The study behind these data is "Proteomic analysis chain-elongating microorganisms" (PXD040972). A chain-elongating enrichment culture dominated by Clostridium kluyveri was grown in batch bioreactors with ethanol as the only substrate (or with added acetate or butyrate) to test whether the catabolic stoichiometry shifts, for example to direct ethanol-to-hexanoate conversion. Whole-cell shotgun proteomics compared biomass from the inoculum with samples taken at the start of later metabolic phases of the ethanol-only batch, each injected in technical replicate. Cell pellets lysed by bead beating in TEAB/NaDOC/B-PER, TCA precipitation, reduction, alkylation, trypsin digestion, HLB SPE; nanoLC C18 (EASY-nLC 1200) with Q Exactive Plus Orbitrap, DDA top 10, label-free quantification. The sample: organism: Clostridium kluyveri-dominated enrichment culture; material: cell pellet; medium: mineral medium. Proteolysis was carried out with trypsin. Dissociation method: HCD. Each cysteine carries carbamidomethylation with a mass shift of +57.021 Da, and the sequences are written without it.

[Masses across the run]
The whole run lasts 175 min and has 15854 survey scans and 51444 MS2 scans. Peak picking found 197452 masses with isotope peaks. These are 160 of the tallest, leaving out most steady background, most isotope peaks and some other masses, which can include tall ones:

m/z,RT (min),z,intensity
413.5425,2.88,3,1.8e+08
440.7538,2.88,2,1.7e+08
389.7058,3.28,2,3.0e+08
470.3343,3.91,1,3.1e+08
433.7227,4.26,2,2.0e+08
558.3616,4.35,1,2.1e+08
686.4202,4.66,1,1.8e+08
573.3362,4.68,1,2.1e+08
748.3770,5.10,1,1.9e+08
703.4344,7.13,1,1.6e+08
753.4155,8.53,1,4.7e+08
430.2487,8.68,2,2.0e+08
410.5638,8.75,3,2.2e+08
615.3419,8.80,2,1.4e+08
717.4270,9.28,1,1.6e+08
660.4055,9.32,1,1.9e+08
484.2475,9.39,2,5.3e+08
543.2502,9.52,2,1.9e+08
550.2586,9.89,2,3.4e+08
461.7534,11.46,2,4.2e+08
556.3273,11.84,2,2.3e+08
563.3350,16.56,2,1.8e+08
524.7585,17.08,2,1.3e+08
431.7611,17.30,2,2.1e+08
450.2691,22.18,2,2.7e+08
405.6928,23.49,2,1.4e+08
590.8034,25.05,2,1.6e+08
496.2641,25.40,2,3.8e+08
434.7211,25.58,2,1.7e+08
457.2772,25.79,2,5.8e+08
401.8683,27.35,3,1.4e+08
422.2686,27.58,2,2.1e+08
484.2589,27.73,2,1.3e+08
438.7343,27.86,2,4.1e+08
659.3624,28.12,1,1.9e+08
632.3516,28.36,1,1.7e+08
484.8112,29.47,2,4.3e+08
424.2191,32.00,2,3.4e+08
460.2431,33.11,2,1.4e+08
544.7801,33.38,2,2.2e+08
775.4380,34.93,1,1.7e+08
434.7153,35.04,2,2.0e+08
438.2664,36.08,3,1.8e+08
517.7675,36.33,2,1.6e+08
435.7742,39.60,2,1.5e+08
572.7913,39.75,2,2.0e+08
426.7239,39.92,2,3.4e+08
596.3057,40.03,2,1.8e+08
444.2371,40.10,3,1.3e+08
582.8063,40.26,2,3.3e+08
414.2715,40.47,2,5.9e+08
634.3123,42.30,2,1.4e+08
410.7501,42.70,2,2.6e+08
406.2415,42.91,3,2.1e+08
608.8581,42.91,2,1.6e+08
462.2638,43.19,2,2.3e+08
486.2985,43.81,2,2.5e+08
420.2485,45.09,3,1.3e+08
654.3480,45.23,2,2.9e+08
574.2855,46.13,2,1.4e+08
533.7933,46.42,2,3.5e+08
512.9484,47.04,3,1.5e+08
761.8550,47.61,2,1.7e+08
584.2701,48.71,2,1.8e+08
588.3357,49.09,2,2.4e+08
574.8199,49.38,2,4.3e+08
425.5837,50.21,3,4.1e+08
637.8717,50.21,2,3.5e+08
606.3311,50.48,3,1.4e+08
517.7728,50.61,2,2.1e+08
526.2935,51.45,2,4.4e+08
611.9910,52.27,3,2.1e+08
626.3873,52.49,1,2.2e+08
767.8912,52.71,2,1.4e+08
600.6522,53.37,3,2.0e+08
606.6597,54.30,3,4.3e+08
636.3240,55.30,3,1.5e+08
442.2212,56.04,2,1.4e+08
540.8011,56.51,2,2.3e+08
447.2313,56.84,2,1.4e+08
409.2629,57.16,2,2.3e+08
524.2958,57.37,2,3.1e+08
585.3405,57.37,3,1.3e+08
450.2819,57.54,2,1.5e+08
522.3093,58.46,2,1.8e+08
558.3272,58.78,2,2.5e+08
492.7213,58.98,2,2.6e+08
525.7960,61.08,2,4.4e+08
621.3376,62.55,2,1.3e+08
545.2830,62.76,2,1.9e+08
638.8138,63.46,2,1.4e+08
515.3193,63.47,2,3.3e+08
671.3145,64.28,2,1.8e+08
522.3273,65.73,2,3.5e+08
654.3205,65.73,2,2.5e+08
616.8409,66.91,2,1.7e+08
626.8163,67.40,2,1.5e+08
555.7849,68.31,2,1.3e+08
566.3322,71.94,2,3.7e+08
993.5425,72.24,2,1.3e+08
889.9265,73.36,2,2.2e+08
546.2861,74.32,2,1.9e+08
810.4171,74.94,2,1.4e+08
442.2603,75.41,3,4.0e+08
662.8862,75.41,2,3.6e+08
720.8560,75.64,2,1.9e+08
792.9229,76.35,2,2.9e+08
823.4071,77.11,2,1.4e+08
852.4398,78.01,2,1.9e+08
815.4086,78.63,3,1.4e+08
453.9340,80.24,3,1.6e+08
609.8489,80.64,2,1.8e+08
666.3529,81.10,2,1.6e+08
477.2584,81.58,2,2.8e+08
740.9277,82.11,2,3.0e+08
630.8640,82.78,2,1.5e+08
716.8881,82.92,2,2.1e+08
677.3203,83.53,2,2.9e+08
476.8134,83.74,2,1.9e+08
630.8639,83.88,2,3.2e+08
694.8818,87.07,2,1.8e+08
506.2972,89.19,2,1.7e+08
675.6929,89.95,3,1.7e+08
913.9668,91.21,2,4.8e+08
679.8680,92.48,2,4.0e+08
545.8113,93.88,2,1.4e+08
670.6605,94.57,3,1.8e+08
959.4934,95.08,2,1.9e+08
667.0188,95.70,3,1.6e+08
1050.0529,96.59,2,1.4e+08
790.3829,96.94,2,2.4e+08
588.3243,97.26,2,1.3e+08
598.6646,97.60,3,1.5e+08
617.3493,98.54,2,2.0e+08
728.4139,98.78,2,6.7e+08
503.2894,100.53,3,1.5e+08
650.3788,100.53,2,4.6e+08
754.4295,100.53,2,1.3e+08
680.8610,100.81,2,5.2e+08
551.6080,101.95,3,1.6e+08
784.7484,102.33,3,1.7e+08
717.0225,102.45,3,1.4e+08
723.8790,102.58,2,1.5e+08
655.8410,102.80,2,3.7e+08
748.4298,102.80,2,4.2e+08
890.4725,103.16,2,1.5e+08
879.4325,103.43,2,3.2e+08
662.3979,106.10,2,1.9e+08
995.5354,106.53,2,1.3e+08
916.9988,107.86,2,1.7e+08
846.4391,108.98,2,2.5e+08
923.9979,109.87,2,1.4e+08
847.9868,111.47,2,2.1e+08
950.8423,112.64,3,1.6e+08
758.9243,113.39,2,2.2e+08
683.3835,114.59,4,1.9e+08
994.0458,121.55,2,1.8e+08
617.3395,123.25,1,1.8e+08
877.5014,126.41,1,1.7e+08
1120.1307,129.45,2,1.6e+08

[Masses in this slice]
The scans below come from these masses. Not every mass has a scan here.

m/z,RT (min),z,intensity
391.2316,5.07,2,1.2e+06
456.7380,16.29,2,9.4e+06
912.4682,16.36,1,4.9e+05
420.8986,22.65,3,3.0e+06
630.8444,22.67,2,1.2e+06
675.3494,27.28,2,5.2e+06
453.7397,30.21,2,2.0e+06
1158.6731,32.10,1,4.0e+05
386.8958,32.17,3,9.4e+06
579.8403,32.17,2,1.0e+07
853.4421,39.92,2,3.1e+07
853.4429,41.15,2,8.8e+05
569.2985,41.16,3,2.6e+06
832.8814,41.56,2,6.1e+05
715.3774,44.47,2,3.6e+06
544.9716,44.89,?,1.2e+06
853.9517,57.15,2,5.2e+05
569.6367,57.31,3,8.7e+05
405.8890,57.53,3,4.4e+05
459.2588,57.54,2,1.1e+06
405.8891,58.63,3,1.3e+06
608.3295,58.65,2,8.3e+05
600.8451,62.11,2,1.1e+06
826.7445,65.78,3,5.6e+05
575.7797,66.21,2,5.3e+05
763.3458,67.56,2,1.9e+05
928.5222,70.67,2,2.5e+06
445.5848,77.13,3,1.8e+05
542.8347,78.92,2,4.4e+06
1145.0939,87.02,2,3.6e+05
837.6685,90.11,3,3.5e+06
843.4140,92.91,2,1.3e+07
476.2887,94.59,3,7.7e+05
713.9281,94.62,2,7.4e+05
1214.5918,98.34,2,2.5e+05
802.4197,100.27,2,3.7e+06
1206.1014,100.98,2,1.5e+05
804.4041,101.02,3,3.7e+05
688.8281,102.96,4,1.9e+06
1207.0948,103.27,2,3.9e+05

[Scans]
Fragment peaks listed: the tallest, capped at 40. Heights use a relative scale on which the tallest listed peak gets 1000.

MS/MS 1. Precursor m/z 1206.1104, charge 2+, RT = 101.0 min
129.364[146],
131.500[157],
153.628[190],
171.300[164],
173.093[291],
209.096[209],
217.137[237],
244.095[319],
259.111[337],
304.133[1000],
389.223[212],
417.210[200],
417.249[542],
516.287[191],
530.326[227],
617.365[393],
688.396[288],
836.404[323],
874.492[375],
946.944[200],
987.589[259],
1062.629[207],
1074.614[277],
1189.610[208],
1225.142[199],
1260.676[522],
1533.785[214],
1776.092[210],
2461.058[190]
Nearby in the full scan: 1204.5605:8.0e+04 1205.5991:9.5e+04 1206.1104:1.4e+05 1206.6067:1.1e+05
Interpretation: TAMLVNGQDGYADSLSVASIAAQK at M+1
ID confidence: medium, 80%
Close rivals: TAMLVN(deam)GQDGYADSLSVASIAAQK (very low, 10%)
Marked peaks (first sequence): 304.133 b3+, 417.249 y4+, 1260.676 y13+, 617.365 y6+, 874.492 y9+, 244.095 internal QD, 173.093 b2+, 688.396 y7+, 1074.614 y11+, 987.589 y10+, 530.326 y5+, 389.223 a4+, 417.210 b4+, 516.287 b5+

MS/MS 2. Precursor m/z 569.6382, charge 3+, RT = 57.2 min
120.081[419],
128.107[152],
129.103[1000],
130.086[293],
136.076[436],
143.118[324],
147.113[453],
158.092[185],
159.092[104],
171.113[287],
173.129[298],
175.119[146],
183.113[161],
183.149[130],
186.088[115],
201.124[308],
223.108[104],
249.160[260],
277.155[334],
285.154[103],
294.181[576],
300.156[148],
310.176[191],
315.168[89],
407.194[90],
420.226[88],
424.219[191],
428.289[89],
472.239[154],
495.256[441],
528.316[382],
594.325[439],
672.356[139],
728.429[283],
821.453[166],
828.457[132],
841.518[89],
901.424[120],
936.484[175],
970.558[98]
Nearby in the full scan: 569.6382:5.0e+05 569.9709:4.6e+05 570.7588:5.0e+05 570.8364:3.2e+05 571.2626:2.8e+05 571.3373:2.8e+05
Interpretation: VTVKEDVN(deam)GGLVANYK
ID confidence: high, 99%
Close rivals: nothing close
Marked peaks: 129.103 y1-H2O+, 147.113 y1+, 495.256 y4+, 594.325 y5+, 136.076 Imm-Y, 143.118 internal GL-CO, 201.124 b2+, 173.129 a2+, 130.086 y1-NH3+, 171.113 internal GL, 310.176 y2+, 424.219 y3+, 158.092 internal AN-CO, 936.484 y9+, 821.453 y8+, 183.113 b2-H2O+, 472.239 b9++, 672.356 b6+, 186.088 internal AN, 285.154 internal VAN, 407.194 y3-NH3+, 428.289 b4+

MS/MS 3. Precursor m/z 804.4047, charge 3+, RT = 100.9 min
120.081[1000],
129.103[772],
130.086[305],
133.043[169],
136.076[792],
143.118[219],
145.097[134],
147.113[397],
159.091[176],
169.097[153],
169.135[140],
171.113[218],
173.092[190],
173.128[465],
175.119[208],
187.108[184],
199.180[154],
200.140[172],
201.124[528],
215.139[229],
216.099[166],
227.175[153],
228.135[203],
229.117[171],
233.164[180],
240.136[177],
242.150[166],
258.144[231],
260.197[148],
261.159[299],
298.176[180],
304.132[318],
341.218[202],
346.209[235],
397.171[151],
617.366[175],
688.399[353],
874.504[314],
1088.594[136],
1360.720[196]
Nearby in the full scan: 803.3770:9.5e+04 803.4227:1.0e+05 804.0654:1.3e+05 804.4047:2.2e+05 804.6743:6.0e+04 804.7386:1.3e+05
Interpretation: TAMLVNGQDGYADSLSVASIAAQK at M+1
ID confidence: fairly high, 85%
Close rivals: TAMLVN(deam)GQDGYADSLSVASIAAQK (very low, 5%)
Marked peaks (first sequence): 136.076 Imm-Y, 129.103 y1-H2O+, 147.113 y1+, 688.399 y7+, 304.132 b3+, 874.504 y9+, 130.086 y1-NH3+, 346.209 y3+, 258.144 y2-NH3+, 173.092 b2+, 617.366 y6+, 145.097 a2+

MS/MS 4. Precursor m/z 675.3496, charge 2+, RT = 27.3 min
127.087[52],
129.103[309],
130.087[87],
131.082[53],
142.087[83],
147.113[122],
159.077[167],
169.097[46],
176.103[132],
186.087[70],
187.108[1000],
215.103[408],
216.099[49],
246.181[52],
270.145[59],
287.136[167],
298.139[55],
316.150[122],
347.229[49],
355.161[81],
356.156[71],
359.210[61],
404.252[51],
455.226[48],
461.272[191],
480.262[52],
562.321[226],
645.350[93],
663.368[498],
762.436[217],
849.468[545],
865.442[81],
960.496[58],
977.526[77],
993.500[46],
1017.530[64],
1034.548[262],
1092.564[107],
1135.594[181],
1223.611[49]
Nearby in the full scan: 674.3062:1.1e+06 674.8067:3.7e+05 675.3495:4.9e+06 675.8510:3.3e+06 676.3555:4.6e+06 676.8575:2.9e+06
Interpretation: DVTGQSVTTGGTVK
ID confidence: high, 99%
Close rivals: nothing close
Marked peaks: 187.108 a2+, 849.468 y9+, 663.368 y7+, 215.103 b2+, 129.103 y1-H2O+, 1034.548 y11+, 562.321 y6+, 762.436 y8+, 461.272 y5+, 1135.594 y12+, 159.077 internal TG, 287.136 internal TGQ, 316.150 b3+, 147.113 y1+, 130.087 y1-NH3+, 355.161 b4-H2O+, 977.526 y10+, 186.087 internal GQ, 1017.530 y11-NH3+, 960.496 y10-NH3+, 298.139 b3-H2O+, 131.082 internal TG-CO, 246.181 y2+, 480.262 y10-H2O++, 404.252 y4+, 347.229 y3+, 216.099 internal QS

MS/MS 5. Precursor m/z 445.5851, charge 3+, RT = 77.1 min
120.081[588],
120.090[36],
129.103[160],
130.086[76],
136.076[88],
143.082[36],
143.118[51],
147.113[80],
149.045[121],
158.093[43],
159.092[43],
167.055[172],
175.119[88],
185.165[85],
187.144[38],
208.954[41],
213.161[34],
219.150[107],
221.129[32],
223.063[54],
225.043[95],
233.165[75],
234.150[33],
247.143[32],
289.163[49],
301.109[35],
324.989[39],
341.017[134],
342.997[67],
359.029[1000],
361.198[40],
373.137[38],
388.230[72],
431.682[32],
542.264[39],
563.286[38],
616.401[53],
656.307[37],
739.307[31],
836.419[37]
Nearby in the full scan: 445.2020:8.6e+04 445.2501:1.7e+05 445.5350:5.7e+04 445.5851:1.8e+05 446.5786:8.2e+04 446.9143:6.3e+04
Interpretation: no reliable match

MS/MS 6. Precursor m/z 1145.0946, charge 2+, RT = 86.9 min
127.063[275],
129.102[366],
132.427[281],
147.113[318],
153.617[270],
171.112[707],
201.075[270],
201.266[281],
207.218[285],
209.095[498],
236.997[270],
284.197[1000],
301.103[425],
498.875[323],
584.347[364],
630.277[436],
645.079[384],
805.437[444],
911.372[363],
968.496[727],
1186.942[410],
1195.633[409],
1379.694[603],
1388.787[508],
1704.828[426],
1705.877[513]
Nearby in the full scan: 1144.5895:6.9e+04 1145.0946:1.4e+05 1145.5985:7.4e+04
Interpretation: AVIVNSPNNPSGAVYSEDTILK at M+1
ID confidence: fairly high, 90%
Close rivals: nothing close
Marked peaks: 284.197 b3+, 968.496 y8+, 171.112 b2+, 1379.694 y13+, 805.437 y7+, 1704.828 y16+, 1195.633 y11+, 129.102 y1-H2O+, 584.347 b6+, 147.113 y1+

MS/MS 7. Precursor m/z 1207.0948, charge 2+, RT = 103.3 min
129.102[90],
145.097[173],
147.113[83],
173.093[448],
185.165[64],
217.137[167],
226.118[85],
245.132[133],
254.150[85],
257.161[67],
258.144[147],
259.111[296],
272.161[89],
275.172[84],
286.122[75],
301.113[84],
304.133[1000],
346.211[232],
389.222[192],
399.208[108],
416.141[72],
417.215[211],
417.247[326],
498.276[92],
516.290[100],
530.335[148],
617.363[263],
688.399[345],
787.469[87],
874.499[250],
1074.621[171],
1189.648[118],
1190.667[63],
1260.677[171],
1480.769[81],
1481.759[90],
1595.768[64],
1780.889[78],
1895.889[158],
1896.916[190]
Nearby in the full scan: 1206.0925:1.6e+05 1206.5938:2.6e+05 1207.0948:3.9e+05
Interpretation: TAMLVN(deam)GQDGYADSLSVASIAAQK at M+2
ID confidence: fairly high, 90%
Close rivals: nothing close
Marked peaks: 304.133 b3+, 173.093 b2+, 688.399 y7+, 417.247 y4+, 617.363 y6+, 874.499 y9+, 346.211 y3+, 417.215 b4+, 389.222 a4+, 145.097 a2+, 1260.677 y13+, 1074.621 y11+, 217.137 internal ML-CO, 1895.889 y19+, 530.335 y5+, 258.144 y2-NH3+, 245.132 internal ML, 1189.648 y12+, 399.208 b4-H2O+, 516.290 b5+, 498.276 b5-H2O+, 129.102 y1-H2O+, 272.161 internal ASI, 787.469 y8+, 254.150 internal ASI-H2O, 275.172 y2+, 301.113 internal N(deam)GQ, 147.113 y1+, 1480.769 y15+, 1780.889 y18+, 286.122 b3-H2O+, 416.141 internal N(deam)GQD, 257.161 y2-H2O+

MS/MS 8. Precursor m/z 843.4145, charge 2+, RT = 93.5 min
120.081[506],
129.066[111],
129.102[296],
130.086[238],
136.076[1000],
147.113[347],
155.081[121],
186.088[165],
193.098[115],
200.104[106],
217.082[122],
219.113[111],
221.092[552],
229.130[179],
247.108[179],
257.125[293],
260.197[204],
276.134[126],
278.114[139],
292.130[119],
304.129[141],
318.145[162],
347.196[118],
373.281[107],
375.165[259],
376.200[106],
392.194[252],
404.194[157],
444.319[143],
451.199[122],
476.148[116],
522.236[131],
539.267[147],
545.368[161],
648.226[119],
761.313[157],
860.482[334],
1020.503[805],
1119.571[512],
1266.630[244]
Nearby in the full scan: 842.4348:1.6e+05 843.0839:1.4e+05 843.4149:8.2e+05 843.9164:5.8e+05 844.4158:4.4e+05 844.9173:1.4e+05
Interpretation: YGAGAFVCGEETALIK
ID confidence: high, 99%
Close rivals: nothing close
Marked peaks: 136.076 Imm-Y, 1020.503 y9+, 221.092 b2+, 1119.571 y10+, 120.081 Imm-F, 147.113 y1+, 860.482 y8+, 129.102 y1-H2O+, 257.125 internal GAGA, 1266.630 y11+, 130.086 y1-NH3+, 260.197 y2+, 186.088 internal GAG, 545.368 y5+, 444.319 y4+, 276.134 internal GAF, 292.130 b3+, 476.148 internal CGEE, 193.098 a2+, 129.066 internal GA, 219.113 internal AF, 373.281 y3+, 200.104 internal AGA

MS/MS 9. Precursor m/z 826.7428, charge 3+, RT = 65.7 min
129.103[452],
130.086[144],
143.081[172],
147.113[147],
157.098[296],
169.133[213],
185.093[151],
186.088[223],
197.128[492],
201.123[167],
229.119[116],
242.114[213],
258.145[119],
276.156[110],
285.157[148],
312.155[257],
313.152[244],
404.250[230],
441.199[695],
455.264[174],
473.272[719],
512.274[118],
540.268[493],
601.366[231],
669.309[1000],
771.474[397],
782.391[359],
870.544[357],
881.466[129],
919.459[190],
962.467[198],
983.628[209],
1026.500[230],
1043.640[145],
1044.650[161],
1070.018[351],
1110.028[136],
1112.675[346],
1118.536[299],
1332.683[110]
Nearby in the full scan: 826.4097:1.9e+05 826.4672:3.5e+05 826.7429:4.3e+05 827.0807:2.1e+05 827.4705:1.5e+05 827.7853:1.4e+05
Interpretation: AAVPSGASTGAFEAVELRDEDKEK at M+1
ID confidence: fairly high, 90%
Close rivals: nothing close
Marked peaks: 129.103 y1-H2O+, 1070.018 y20++, 1118.536 y21++, 313.152 internal PSGA, 404.250 y3+, 1026.500 y19++, 242.114 internal PSG, 962.467 y17++, 919.459 y7+, 143.081 b2+, 147.113 y1+, 130.086 y1-NH3+, 1110.028 y21-NH3++, 258.145 y2-H2O+, 276.156 y2+

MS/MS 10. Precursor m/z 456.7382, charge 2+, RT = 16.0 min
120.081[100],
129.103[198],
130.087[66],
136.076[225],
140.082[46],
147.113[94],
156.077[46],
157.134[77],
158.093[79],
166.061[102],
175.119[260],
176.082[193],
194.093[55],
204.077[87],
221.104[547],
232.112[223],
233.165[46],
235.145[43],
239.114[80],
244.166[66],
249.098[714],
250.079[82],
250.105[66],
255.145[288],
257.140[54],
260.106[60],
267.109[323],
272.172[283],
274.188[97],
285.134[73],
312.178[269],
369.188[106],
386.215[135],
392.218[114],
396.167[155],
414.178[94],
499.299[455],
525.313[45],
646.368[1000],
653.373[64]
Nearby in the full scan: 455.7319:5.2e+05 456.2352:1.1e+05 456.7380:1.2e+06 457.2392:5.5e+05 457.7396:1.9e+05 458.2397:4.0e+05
Interpretation: EHFLNPR
ID confidence: high, 99%
Close rivals: nothing close
Marked peaks: 646.368 y5+, 249.098 b2-H2O+, 499.299 y4+, 267.109 b2+, 255.145 y2-NH3+, 272.172 y2+, 175.119 y1+, 396.167 b3-H2O+, 386.215 y3+, 392.218 y6++, 369.188 y3-NH3+, 120.081 Imm-F, 414.178 b3+, 239.114 a2+, 158.093 y1-NH3+, 285.134 internal HF, 257.140 internal HF-CO

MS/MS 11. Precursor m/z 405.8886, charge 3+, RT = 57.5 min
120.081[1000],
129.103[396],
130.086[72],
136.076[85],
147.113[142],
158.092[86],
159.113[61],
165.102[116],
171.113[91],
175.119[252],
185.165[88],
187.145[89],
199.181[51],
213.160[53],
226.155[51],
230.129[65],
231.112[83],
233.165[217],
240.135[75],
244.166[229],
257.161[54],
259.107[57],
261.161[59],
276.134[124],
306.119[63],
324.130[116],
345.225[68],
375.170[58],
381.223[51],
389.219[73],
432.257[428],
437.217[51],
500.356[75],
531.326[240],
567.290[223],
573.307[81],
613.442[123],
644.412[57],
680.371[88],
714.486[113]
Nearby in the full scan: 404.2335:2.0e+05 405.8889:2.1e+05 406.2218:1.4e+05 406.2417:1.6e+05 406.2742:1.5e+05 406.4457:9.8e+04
Interpretation: LFQFIGEHPK
ID confidence: high, 99%
Close rivals: nothing close
Marked peaks: 120.081 Imm-F, 129.103 y1-H2O+, 244.166 y2+, 567.290 y5+, 233.165 a2+, 147.113 y1+, 324.130 internal GEH, 680.371 y6+, 389.219 b3+, 130.086 y1-NH3+, 306.119 internal GEH-H2O, 261.161 b2+, 226.155 y2-H2O+, 437.217 internal IGEH, 381.223 y3+

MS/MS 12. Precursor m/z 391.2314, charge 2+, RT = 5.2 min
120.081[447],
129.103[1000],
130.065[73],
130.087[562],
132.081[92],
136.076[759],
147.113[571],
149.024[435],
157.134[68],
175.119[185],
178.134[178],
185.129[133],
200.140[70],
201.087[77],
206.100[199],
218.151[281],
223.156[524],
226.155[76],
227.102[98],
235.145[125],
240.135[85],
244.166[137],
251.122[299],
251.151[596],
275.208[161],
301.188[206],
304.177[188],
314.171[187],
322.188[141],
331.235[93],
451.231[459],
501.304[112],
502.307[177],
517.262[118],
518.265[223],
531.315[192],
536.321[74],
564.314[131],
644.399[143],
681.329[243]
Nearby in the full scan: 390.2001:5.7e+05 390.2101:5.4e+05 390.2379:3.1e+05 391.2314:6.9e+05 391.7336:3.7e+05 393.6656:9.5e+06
Interpretation: HAIELAK
ID confidence: medium, 65%
Close rivals: HIAELAK (very low, 35%)
Marked peaks (first sequence): 129.103 y1-H2O+, 147.113 y1+, 130.087 y1-NH3+, 451.231 b4+, 218.151 y2+, 304.177 b3-H2O+, 314.171 internal AIE, 644.399 y6+, 322.188 b3+, 564.314 b5+, 331.235 y3+, 536.321 a5+, 200.140 y2-H2O+

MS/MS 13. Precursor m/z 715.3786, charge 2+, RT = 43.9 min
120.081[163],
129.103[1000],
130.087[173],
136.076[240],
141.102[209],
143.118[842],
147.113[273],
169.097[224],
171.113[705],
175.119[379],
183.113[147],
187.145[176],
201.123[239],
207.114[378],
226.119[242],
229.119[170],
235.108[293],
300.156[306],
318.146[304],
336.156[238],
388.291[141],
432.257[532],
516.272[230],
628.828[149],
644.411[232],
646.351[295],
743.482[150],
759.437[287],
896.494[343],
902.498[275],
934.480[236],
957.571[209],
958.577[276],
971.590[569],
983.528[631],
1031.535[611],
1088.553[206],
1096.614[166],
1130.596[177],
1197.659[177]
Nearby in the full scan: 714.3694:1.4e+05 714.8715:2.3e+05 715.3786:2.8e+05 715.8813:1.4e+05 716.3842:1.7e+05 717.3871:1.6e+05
Interpretation: AVEVEGNIDDLKK
ID confidence: high, 99%
Close rivals: nothing close
Marked peaks: 129.103 y1-H2O+, 143.118 a2+, 171.113 b2+, 1031.535 y9+, 300.156 b3+, 902.498 y8+, 147.113 y1+, 516.272 y9++, 1130.596 y10+, 130.087 y1-NH3+, 388.291 y3+

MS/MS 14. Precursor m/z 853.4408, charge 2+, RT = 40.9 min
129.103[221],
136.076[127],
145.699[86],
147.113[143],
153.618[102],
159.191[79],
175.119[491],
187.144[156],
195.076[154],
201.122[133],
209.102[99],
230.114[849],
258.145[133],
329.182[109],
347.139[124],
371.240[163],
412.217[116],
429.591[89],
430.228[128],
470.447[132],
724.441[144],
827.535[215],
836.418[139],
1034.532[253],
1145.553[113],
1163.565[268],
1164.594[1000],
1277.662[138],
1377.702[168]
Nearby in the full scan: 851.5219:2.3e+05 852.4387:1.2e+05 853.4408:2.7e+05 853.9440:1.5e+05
Interpretation: TQVTIEYEENKPVR
ID confidence: high, 99%
Close rivals: nothing close
Marked peaks: 230.114 b2+, 175.119 y1+, 1163.565 y9+, 1034.532 y8+, 1377.702 y11+, 371.240 y3+, 201.122 internal VT, 430.228 b4+, 136.076 Imm-Y, 412.217 b4-H2O+, 1145.553 y9-H2O+, 329.182 b3+

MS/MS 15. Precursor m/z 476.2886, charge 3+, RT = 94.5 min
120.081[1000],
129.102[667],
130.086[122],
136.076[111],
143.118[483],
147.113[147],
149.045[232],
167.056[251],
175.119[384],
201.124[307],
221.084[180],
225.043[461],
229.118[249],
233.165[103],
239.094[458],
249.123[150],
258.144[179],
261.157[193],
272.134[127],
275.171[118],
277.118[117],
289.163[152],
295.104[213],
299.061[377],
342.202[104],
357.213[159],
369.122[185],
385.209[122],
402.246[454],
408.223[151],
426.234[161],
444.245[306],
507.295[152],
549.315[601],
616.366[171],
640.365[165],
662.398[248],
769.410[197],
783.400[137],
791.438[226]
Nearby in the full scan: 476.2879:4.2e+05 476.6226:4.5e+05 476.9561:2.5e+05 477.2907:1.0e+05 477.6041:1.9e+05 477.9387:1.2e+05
Interpretation: IKDIIDIDLLQK
ID confidence: fairly high, 90%
Close rivals: nothing close
Marked peaks: 129.102 y1-H2O+, 258.144 y2-NH3+, 616.366 y5+, 357.213 b3+, 147.113 y1+, 130.086 y1-NH3+, 275.171 y2+

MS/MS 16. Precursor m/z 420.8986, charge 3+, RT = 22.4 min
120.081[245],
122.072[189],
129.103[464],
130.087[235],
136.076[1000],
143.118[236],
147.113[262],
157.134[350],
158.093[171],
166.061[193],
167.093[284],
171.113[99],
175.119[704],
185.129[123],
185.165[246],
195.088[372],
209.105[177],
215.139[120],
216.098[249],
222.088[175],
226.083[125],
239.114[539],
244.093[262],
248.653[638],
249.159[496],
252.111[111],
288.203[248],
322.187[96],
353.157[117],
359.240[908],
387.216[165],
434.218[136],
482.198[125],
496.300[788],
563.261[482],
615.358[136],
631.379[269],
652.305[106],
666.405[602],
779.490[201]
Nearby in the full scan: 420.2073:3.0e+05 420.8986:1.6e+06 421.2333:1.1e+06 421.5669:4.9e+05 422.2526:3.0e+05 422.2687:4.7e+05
Interpretation: THNEIGIHAIR
ID confidence: high, 99%
Close rivals: nothing close
Marked peaks: 359.240 y3+, 496.300 y4+, 175.119 y1+, 248.653 y4++, 666.405 y6+, 239.114 b2+, 157.134 internal AI-CO, 244.093 internal NE, 216.098 internal NE-CO, 288.203 y2+, 143.118 internal IG-CO, 779.490 y7+, 209.105 internal HA, 158.093 y1-NH3+, 387.216 y10+++, 482.198 b4+, 226.083 internal NE-H2O, 185.129 internal AI, 353.157 b3+, 252.111 internal HN, 652.305 b6+, 171.113 internal IG, 322.187 internal IHA

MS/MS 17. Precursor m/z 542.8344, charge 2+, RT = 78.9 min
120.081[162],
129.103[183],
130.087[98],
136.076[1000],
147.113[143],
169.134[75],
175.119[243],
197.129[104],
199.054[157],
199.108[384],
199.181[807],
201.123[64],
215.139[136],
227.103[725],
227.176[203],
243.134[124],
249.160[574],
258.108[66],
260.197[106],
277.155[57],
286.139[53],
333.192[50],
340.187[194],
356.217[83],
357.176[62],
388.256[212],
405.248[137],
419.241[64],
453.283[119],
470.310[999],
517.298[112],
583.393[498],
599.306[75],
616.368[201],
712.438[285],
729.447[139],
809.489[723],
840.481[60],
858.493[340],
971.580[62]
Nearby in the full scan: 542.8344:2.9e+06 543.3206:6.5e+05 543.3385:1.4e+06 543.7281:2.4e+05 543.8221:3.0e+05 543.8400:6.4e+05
Interpretation: IIEIVEGALK
ID confidence: high, 99%
Close rivals: nothing close
Marked peaks: 199.181 a2+, 858.493 y8+, 388.256 y4+, 227.176 b2+, 616.368 y6+, 129.103 y1-H2O+, 147.113 y1+, 729.447 y7+, 517.298 y5+, 260.197 y2+, 130.087 y1-NH3+, 356.217 b3+, 258.108 internal EGA, 971.580 y9+, 357.176 internal VEGA, 840.481 y8-H2O+, 286.139 internal VEG

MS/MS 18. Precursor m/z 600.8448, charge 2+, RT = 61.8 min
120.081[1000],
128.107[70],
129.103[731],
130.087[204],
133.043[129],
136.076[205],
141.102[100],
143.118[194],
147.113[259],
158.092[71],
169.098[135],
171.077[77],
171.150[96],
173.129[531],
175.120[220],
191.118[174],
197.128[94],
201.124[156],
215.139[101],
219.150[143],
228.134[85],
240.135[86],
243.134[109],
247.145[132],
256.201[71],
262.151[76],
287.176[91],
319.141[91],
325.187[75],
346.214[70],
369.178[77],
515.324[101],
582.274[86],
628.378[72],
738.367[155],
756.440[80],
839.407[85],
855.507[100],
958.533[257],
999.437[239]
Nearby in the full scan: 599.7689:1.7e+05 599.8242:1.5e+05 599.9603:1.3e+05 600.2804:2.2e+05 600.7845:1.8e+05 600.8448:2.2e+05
Interpretation: (ac)-SKEEIIQAIK
ID confidence: low, 60%
Close rivals: nothing close
Marked peaks: 129.103 y1-H2O+, 147.113 y1+, 130.087 y1-NH3+, 240.135 b2-H2O+, 369.178 b3-H2O+

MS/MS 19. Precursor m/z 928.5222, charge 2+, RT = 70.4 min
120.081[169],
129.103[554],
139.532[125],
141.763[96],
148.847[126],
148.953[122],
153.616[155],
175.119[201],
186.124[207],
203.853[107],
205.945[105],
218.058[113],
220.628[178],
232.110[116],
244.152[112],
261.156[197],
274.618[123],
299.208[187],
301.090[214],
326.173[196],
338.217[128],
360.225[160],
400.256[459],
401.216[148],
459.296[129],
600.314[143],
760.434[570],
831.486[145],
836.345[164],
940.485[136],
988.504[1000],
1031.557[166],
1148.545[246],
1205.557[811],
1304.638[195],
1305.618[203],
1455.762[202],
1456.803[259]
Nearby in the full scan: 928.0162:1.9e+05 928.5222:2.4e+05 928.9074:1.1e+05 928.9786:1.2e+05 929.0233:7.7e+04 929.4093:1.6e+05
Interpretation: IGKTPVEVAEAPGFVVNK at M+1
ID confidence: fairly high, 90%
Close rivals: nothing close
Marked peaks: 760.434 y7+, 129.103 y1-H2O+, 400.256 b4+, 1455.762 y14+, 261.156 y2+, 326.173 internal PVE, 299.208 b3+, 120.081 Imm-F, 1031.557 y10+, 360.225 y3+, 401.216 internal PGFV, 831.486 y8+, 459.296 y4+

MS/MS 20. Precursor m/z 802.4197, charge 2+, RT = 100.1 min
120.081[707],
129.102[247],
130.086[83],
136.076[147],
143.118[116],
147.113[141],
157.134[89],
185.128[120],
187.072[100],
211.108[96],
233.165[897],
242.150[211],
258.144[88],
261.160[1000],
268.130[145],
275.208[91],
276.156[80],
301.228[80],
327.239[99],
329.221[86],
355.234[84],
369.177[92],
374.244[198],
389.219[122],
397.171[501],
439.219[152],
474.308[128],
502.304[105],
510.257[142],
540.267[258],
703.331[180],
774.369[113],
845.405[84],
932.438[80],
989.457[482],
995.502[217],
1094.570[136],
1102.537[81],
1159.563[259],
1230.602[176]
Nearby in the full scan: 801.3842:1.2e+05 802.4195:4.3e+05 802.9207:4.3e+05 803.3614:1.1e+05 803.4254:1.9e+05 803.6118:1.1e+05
Interpretation: LFLAGIGSAAYTYEK
ID confidence: high, 99%
Close rivals: nothing close
Marked peaks: 261.160 b2+, 233.165 a2+, 120.081 Imm-F, 989.457 y9+, 1159.563 y11+, 540.267 y4+, 129.102 y1-H2O+, 242.150 internal LAG, 374.244 b3+, 703.331 y5+, 1230.602 y12+, 439.219 y3+, 136.076 Imm-Y, 147.113 y1+, 474.308 a5+, 389.219 internal FLAG, 185.128 internal LA, 774.369 y6+, 502.304 b5+, 157.134 internal LA-CO, 258.144 y2-H2O+, 845.405 y7+, 355.234 internal LAGI, 130.086 y1-NH3+, 1102.537 y10+, 276.156 y2+, 932.438 y8+

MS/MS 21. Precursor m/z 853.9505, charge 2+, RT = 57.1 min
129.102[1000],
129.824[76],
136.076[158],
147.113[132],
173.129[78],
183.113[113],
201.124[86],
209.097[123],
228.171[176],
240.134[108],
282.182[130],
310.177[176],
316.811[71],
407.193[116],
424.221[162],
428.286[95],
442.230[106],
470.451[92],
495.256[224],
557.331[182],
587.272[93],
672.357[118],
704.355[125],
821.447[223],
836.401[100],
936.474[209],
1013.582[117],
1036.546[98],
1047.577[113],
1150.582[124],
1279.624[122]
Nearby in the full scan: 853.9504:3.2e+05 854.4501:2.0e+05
The same neutral mass as scan 2, in a different charge state and at about the same time. Recurring here: that scan's b4+, b6+, y1+, y2+, y3+, y4+, y8+ and y9+.
Interpretation: VTVKEDVN(deam)GGLVANYK
ID confidence: high, 98%
Close rivals: nothing close
Marked peaks: 129.102 y1-H2O+, 495.256 y4+, 821.447 y8+, 936.474 y9+, 557.331 b5+, 228.171 internal VK, 310.177 y2+, 424.221 y3+, 136.076 Imm-Y, 147.113 y1+, 282.182 b3-H2O+, 704.355 y13++, 1150.582 y11+, 1279.624 y12+, 672.357 b6+, 407.193 y3-NH3+, 183.113 b2-H2O+, 428.286 b4+, 201.124 b2+, 173.129 a2+

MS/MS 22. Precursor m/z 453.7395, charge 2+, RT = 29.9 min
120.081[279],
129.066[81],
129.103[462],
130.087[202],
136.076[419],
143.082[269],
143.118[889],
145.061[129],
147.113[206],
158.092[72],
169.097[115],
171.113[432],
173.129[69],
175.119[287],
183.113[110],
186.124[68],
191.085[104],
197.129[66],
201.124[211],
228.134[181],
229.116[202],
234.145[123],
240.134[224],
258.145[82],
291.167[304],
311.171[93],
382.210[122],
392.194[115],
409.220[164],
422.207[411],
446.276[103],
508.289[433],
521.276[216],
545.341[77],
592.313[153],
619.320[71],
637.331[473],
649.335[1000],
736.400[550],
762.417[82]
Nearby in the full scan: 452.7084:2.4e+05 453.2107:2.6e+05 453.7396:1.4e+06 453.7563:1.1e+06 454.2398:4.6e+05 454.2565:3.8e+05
Interpretation: TGVGAVMGSK
ID confidence: high, 99%
Close rivals: nothing close
Marked peaks: 649.335 y7+, 129.103 y1-H2O+, 422.207 y4+, 291.167 y3+, 240.134 b3-H2O+, 521.276 y5+, 147.113 y1+, 130.087 y1-NH3+, 228.134 internal VGA, 592.313 y6+, 234.145 y2+, 258.145 b3+

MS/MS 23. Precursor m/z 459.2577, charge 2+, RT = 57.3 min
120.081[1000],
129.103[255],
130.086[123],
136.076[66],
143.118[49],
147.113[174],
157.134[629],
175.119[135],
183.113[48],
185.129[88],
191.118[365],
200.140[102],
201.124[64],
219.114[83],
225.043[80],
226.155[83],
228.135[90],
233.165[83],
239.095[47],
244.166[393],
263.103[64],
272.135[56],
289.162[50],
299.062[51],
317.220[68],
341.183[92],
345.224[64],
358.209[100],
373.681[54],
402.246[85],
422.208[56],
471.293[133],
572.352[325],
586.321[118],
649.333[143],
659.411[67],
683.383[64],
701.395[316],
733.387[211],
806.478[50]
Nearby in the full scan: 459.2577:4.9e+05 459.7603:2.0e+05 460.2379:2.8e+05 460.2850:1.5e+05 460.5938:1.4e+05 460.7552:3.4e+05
Interpretation: AIFDINPK
ID confidence: high, 98%
Close rivals: nothing close
Marked peaks: 120.081 Imm-F, 157.134 a2+, 244.166 y2+, 129.103 y1-H2O+, 733.387 y6+, 147.113 y1+, 471.293 y4+, 130.086 y1-NH3+, 586.321 y5+, 200.140 internal IN-CO, 358.209 y3+, 341.183 y3-NH3+, 228.135 internal IN, 185.129 b2+, 226.155 y2-H2O+, 263.103 internal FD

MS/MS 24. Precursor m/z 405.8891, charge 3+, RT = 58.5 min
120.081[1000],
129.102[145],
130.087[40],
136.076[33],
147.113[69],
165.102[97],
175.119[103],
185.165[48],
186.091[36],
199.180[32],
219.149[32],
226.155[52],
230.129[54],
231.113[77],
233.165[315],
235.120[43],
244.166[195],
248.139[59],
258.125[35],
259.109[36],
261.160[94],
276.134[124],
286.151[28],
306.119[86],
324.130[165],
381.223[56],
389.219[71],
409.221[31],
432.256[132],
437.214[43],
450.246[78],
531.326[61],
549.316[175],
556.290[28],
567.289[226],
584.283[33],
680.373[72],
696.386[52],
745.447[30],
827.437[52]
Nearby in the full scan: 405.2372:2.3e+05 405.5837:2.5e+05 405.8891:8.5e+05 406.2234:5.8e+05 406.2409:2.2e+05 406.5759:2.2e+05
Same precursor as scan 11. The peaks in common include that scan's b2+, b3+, y1+, y2+, y3+, y5+ and y6+.
Interpretation: LFQFIGEHPK
ID confidence: high, 99%
Close rivals: nothing close
Marked peaks: 120.081 Imm-F, 233.165 a2+, 567.289 y5+, 244.166 y2+, 324.130 internal GEH, 129.102 y1-H2O+, 276.134 internal FQ, 261.160 b2+, 306.119 internal GEH-H2O, 680.373 y6+, 389.219 b3+, 147.113 y1+, 248.139 internal FQ-CO, 381.223 y3+, 226.155 y2-H2O+, 827.437 y7+, 235.120 internal HP, 437.214 internal IGEH, 130.087 y1-NH3+

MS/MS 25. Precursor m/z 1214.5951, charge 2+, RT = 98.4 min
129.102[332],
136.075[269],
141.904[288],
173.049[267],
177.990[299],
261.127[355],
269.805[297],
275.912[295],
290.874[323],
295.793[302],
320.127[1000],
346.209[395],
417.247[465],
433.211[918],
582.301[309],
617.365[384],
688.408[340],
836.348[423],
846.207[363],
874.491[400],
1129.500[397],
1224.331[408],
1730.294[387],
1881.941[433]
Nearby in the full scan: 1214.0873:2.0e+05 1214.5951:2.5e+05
Interpretation: TAM(ox)LVN(deam)GQDGYADSLSVASIAAQK at M+1
ID confidence: low, 55%
Close rivals: TAM(ox)LVNGQDGYADSLSVASIAAQK at M+2 (very low, 30%)
Marked peaks (first sequence): 320.127 b3+, 433.211 b4+, 417.247 y4+, 874.491 y9+, 346.209 y3+, 617.365 y6+, 261.127 internal M(ox)L, 688.408 y7+, 129.102 y1-H2O+, 136.075 Imm-Y

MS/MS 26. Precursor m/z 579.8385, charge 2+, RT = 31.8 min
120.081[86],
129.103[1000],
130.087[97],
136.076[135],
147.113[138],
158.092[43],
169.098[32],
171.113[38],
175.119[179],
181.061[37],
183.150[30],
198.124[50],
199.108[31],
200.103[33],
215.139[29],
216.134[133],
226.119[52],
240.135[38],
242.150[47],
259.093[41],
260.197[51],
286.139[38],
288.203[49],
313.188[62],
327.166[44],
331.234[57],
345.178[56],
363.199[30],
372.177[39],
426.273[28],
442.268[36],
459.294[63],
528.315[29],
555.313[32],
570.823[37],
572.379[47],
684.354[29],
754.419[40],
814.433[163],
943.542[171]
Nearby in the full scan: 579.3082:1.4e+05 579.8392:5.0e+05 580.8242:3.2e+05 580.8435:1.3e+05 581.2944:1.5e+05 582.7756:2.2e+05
Interpretation: SKEEIIQAIK
ID confidence: high, 99%
Close rivals: nothing close
Marked peaks: 129.103 y1-H2O+, 943.542 y8+, 147.113 y1+, 216.134 b2+, 130.087 y1-NH3+, 459.294 y4+, 313.188 internal IQA, 331.234 y3+, 345.178 b3+, 260.197 y2+, 198.124 b2-H2O+, 572.379 y5+, 327.166 b3-H2O+, 372.177 internal EEI, 442.268 y4-NH3+, 199.108 b2-NH3+, 426.273 internal IIQA

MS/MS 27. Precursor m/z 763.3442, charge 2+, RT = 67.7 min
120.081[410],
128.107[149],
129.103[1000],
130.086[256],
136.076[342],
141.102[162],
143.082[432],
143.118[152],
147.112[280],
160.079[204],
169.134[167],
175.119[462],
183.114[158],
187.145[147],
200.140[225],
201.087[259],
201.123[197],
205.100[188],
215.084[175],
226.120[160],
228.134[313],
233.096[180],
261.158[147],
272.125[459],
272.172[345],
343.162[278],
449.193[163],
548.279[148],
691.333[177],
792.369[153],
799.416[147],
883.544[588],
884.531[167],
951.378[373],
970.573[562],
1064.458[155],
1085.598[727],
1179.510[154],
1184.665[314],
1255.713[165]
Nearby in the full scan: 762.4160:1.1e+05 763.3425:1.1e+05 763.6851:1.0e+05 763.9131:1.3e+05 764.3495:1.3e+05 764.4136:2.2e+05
Interpretation: MTINIENCVGCGR at M+2
ID confidence: medium, 80%
Close rivals: nothing close
Marked peaks: 175.119 y1+, 951.378 y8+, 205.100 a2+, 233.096 b2+, 215.084 b2-H2O+, 449.193 y4+, 1064.458 y9+

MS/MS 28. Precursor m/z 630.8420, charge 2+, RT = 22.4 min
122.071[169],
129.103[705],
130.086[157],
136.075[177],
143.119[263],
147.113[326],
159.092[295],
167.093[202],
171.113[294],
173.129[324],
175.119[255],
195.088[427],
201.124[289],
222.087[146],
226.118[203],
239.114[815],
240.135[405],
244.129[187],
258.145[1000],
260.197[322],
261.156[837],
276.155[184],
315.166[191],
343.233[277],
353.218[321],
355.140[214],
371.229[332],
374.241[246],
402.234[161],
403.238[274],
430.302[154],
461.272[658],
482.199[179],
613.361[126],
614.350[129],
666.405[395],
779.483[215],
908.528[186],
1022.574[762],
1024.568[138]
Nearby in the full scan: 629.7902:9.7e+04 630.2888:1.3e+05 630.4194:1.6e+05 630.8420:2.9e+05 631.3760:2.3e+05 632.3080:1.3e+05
The same neutral mass as scan 16, in a different charge state and at about the same time. The peaks in common include scan 16's b2+, b4+, y1+, y6+ and y7+.
Interpretation: THNEIGIHAIR
ID confidence: high, 99%
Close rivals: nothing close
Marked peaks: 239.114 b2+, 1022.574 y9+, 666.405 y6+, 175.119 y1+, 779.483 y7+, 908.528 y8+, 482.199 b4+

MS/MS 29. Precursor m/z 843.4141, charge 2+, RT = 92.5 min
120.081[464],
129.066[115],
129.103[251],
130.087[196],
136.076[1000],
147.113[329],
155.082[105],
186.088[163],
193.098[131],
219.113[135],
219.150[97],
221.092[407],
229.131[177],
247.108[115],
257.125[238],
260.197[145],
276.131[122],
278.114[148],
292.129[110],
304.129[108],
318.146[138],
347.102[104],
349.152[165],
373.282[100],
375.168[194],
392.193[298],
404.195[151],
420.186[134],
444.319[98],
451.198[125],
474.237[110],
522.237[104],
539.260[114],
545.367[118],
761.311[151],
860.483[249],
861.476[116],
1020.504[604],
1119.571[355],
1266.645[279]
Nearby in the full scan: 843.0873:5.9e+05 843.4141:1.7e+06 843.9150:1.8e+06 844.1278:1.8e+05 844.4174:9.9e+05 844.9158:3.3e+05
Same precursor as scan 8. The peaks in common include that scan's y1+, y2+, y3+, y4+, y5+, y9+, y10+ and y11+.
Interpretation: YGAGAFVCGEETALIK
ID confidence: high, 99%
Close rivals: nothing close
Marked peaks: 136.076 Imm-Y, 1020.504 y9+, 120.081 Imm-F, 221.092 b2+, 1119.571 y10+, 147.113 y1+, 392.193 a5+, 1266.645 y11+, 129.103 y1-H2O+, 257.125 internal GAGA, 130.087 y1-NH3+, 349.152 b4+, 186.088 internal GAG, 260.197 y2+, 219.113 internal AF, 420.186 b5+, 193.098 a2+, 545.367 y5+, 129.066 internal GA, 292.129 b3+, 347.102 internal CGE, 373.282 y3+, 444.319 y4+

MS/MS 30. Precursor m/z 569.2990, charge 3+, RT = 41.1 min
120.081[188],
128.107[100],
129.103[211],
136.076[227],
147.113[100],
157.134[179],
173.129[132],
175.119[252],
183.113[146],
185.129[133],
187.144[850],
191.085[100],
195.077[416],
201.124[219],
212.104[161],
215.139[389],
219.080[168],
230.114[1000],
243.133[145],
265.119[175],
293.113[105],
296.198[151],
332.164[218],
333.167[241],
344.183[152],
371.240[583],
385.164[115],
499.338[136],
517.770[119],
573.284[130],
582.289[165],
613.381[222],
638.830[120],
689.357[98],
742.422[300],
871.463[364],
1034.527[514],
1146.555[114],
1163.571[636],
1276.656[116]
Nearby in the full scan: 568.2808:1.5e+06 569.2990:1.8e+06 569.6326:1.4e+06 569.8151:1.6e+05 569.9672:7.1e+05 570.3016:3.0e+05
Same neutral mass as scan 14, at another charge and at about the same time. Recurring here: that scan's b2+, y1+, y3+, y8+ and y9+.
Interpretation: TQVTIEYEENKPVR
ID confidence: high, 99%
Close rivals: nothing close
Marked peaks: 230.114 b2+, 187.144 internal TI-CO, 1163.571 y9+, 371.240 y3+, 1034.527 y8+, 215.139 internal TI, 871.463 y7+, 742.422 y6+, 175.119 y1+, 136.076 Imm-Y, 613.381 y5+, 201.124 internal VT, 265.119 internal EY-CO, 582.289 y9++, 212.104 b2-H2O+, 344.183 internal TIE, 183.113 internal VT-H2O, 243.133 internal IE, 499.338 y4+, 173.129 internal VT-CO, 573.284 y9-H2O++, 638.830 y10++, 517.770 y8++, 1276.656 y10+, 1146.555 y9-NH3+, 293.113 internal EY, 689.357 y11++

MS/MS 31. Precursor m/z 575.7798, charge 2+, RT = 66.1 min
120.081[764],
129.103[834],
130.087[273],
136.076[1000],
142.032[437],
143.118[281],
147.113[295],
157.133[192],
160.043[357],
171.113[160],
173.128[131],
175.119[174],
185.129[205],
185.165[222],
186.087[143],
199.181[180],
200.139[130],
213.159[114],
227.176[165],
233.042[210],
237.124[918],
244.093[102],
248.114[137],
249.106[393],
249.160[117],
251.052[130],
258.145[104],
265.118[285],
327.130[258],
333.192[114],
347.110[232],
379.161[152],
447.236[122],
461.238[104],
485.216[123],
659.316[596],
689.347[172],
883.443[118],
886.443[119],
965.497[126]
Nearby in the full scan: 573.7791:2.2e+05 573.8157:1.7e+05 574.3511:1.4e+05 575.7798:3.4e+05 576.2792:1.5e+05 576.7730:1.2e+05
Interpretation: TYNIPDNWK
ID confidence: high, 99%
Close rivals: nothing close
Marked peaks: 136.076 Imm-Y, 237.124 a2+, 129.103 y1-H2O+, 659.316 y5+, 147.113 y1+, 265.118 b2+, 130.087 y1-NH3+, 327.130 internal PDN, 379.161 b3+, 447.236 y3+, 886.443 y7+, 333.192 y2+

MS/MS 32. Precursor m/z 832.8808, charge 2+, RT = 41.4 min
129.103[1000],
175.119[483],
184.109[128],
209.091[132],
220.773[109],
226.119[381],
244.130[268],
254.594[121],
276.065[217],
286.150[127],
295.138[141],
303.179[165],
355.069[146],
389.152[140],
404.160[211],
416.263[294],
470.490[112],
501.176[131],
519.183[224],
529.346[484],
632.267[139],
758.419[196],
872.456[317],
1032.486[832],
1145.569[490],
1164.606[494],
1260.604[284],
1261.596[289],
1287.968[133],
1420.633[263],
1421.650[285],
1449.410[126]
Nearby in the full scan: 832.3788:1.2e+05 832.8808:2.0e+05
Interpretation: DKCDICNNDIIQR at M+1
ID confidence: high, 99%
Close rivals: nothing close
Marked peaks: 1032.486 y8+, 1145.569 y9+, 529.346 y4+, 175.119 y1+, 226.119 b2-H2O+, 872.456 y7+, 416.263 y3+, 1260.604 y10+, 244.130 b2+, 1420.633 y11+, 519.183 b4+, 276.065 internal CD, 404.160 b3+, 758.419 y6+, 303.179 y2+, 389.152 internal CDI, 632.267 b5+, 501.176 b4-H2O+, 286.150 y2-NH3+

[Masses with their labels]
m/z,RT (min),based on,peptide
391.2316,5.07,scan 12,HAIELAK (uncertain)
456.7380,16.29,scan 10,EHFLNPR
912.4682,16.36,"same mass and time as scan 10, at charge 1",EHFLNPR
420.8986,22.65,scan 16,THNEIGIHAIR
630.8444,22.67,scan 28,THNEIGIHAIR
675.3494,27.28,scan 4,DVTGQSVTTGGTVK
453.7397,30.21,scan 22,TGVGAVMGSK
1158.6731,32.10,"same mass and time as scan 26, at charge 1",SKEEIIQAIK
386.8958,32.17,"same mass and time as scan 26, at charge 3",SKEEIIQAIK
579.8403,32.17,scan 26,SKEEIIQAIK
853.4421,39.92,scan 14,TQVTIEYEENKPVR
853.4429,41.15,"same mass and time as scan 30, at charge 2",TQVTIEYEENKPVR
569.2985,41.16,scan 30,TQVTIEYEENKPVR
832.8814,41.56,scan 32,DKCDICNNDIIQR at M+1
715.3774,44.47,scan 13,AVEVEGNIDDLKK
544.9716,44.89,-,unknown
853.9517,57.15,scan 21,VTVKEDVN(deam)GGLVANYK
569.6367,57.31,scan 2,VTVKEDVN(deam)GGLVANYK
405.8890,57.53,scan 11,LFQFIGEHPK
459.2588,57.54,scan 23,AIFDINPK
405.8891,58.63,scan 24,LFQFIGEHPK
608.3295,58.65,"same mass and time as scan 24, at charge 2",LFQFIGEHPK
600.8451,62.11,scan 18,(ac)-SKEEIIQAIK (uncertain)
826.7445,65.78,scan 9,AAVPSGASTGAFEAVELRDEDKEK at M+1
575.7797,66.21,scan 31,TYNIPDNWK
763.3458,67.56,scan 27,MTINIENCVGCGR at M+2 (uncertain)
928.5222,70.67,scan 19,IGKTPVEVAEAPGFVVNK at M+1
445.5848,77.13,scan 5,unknown
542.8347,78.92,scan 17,IIEIVEGALK
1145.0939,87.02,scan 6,AVIVNSPNNPSGAVYSEDTILK at M+1
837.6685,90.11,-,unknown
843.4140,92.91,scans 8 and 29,YGAGAFVCGEETALIK
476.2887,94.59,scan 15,IKDIIDIDLLQK
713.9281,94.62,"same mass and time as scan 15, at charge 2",IKDIIDIDLLQK
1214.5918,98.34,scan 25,TAM(ox)LVN(deam)GQDGYADSLSVASIAAQK at M+1 (uncertain)
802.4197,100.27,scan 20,LFLAGIGSAAYTYEK
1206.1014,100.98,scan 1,TAMLVNGQDGYADSLSVASIAAQK at M+1 (uncertain)
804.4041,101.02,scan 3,TAMLVNGQDGYADSLSVASIAAQK at M+1
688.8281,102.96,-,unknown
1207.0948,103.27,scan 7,TAMLVN(deam)GQDGYADSLSVASIAAQK at M+2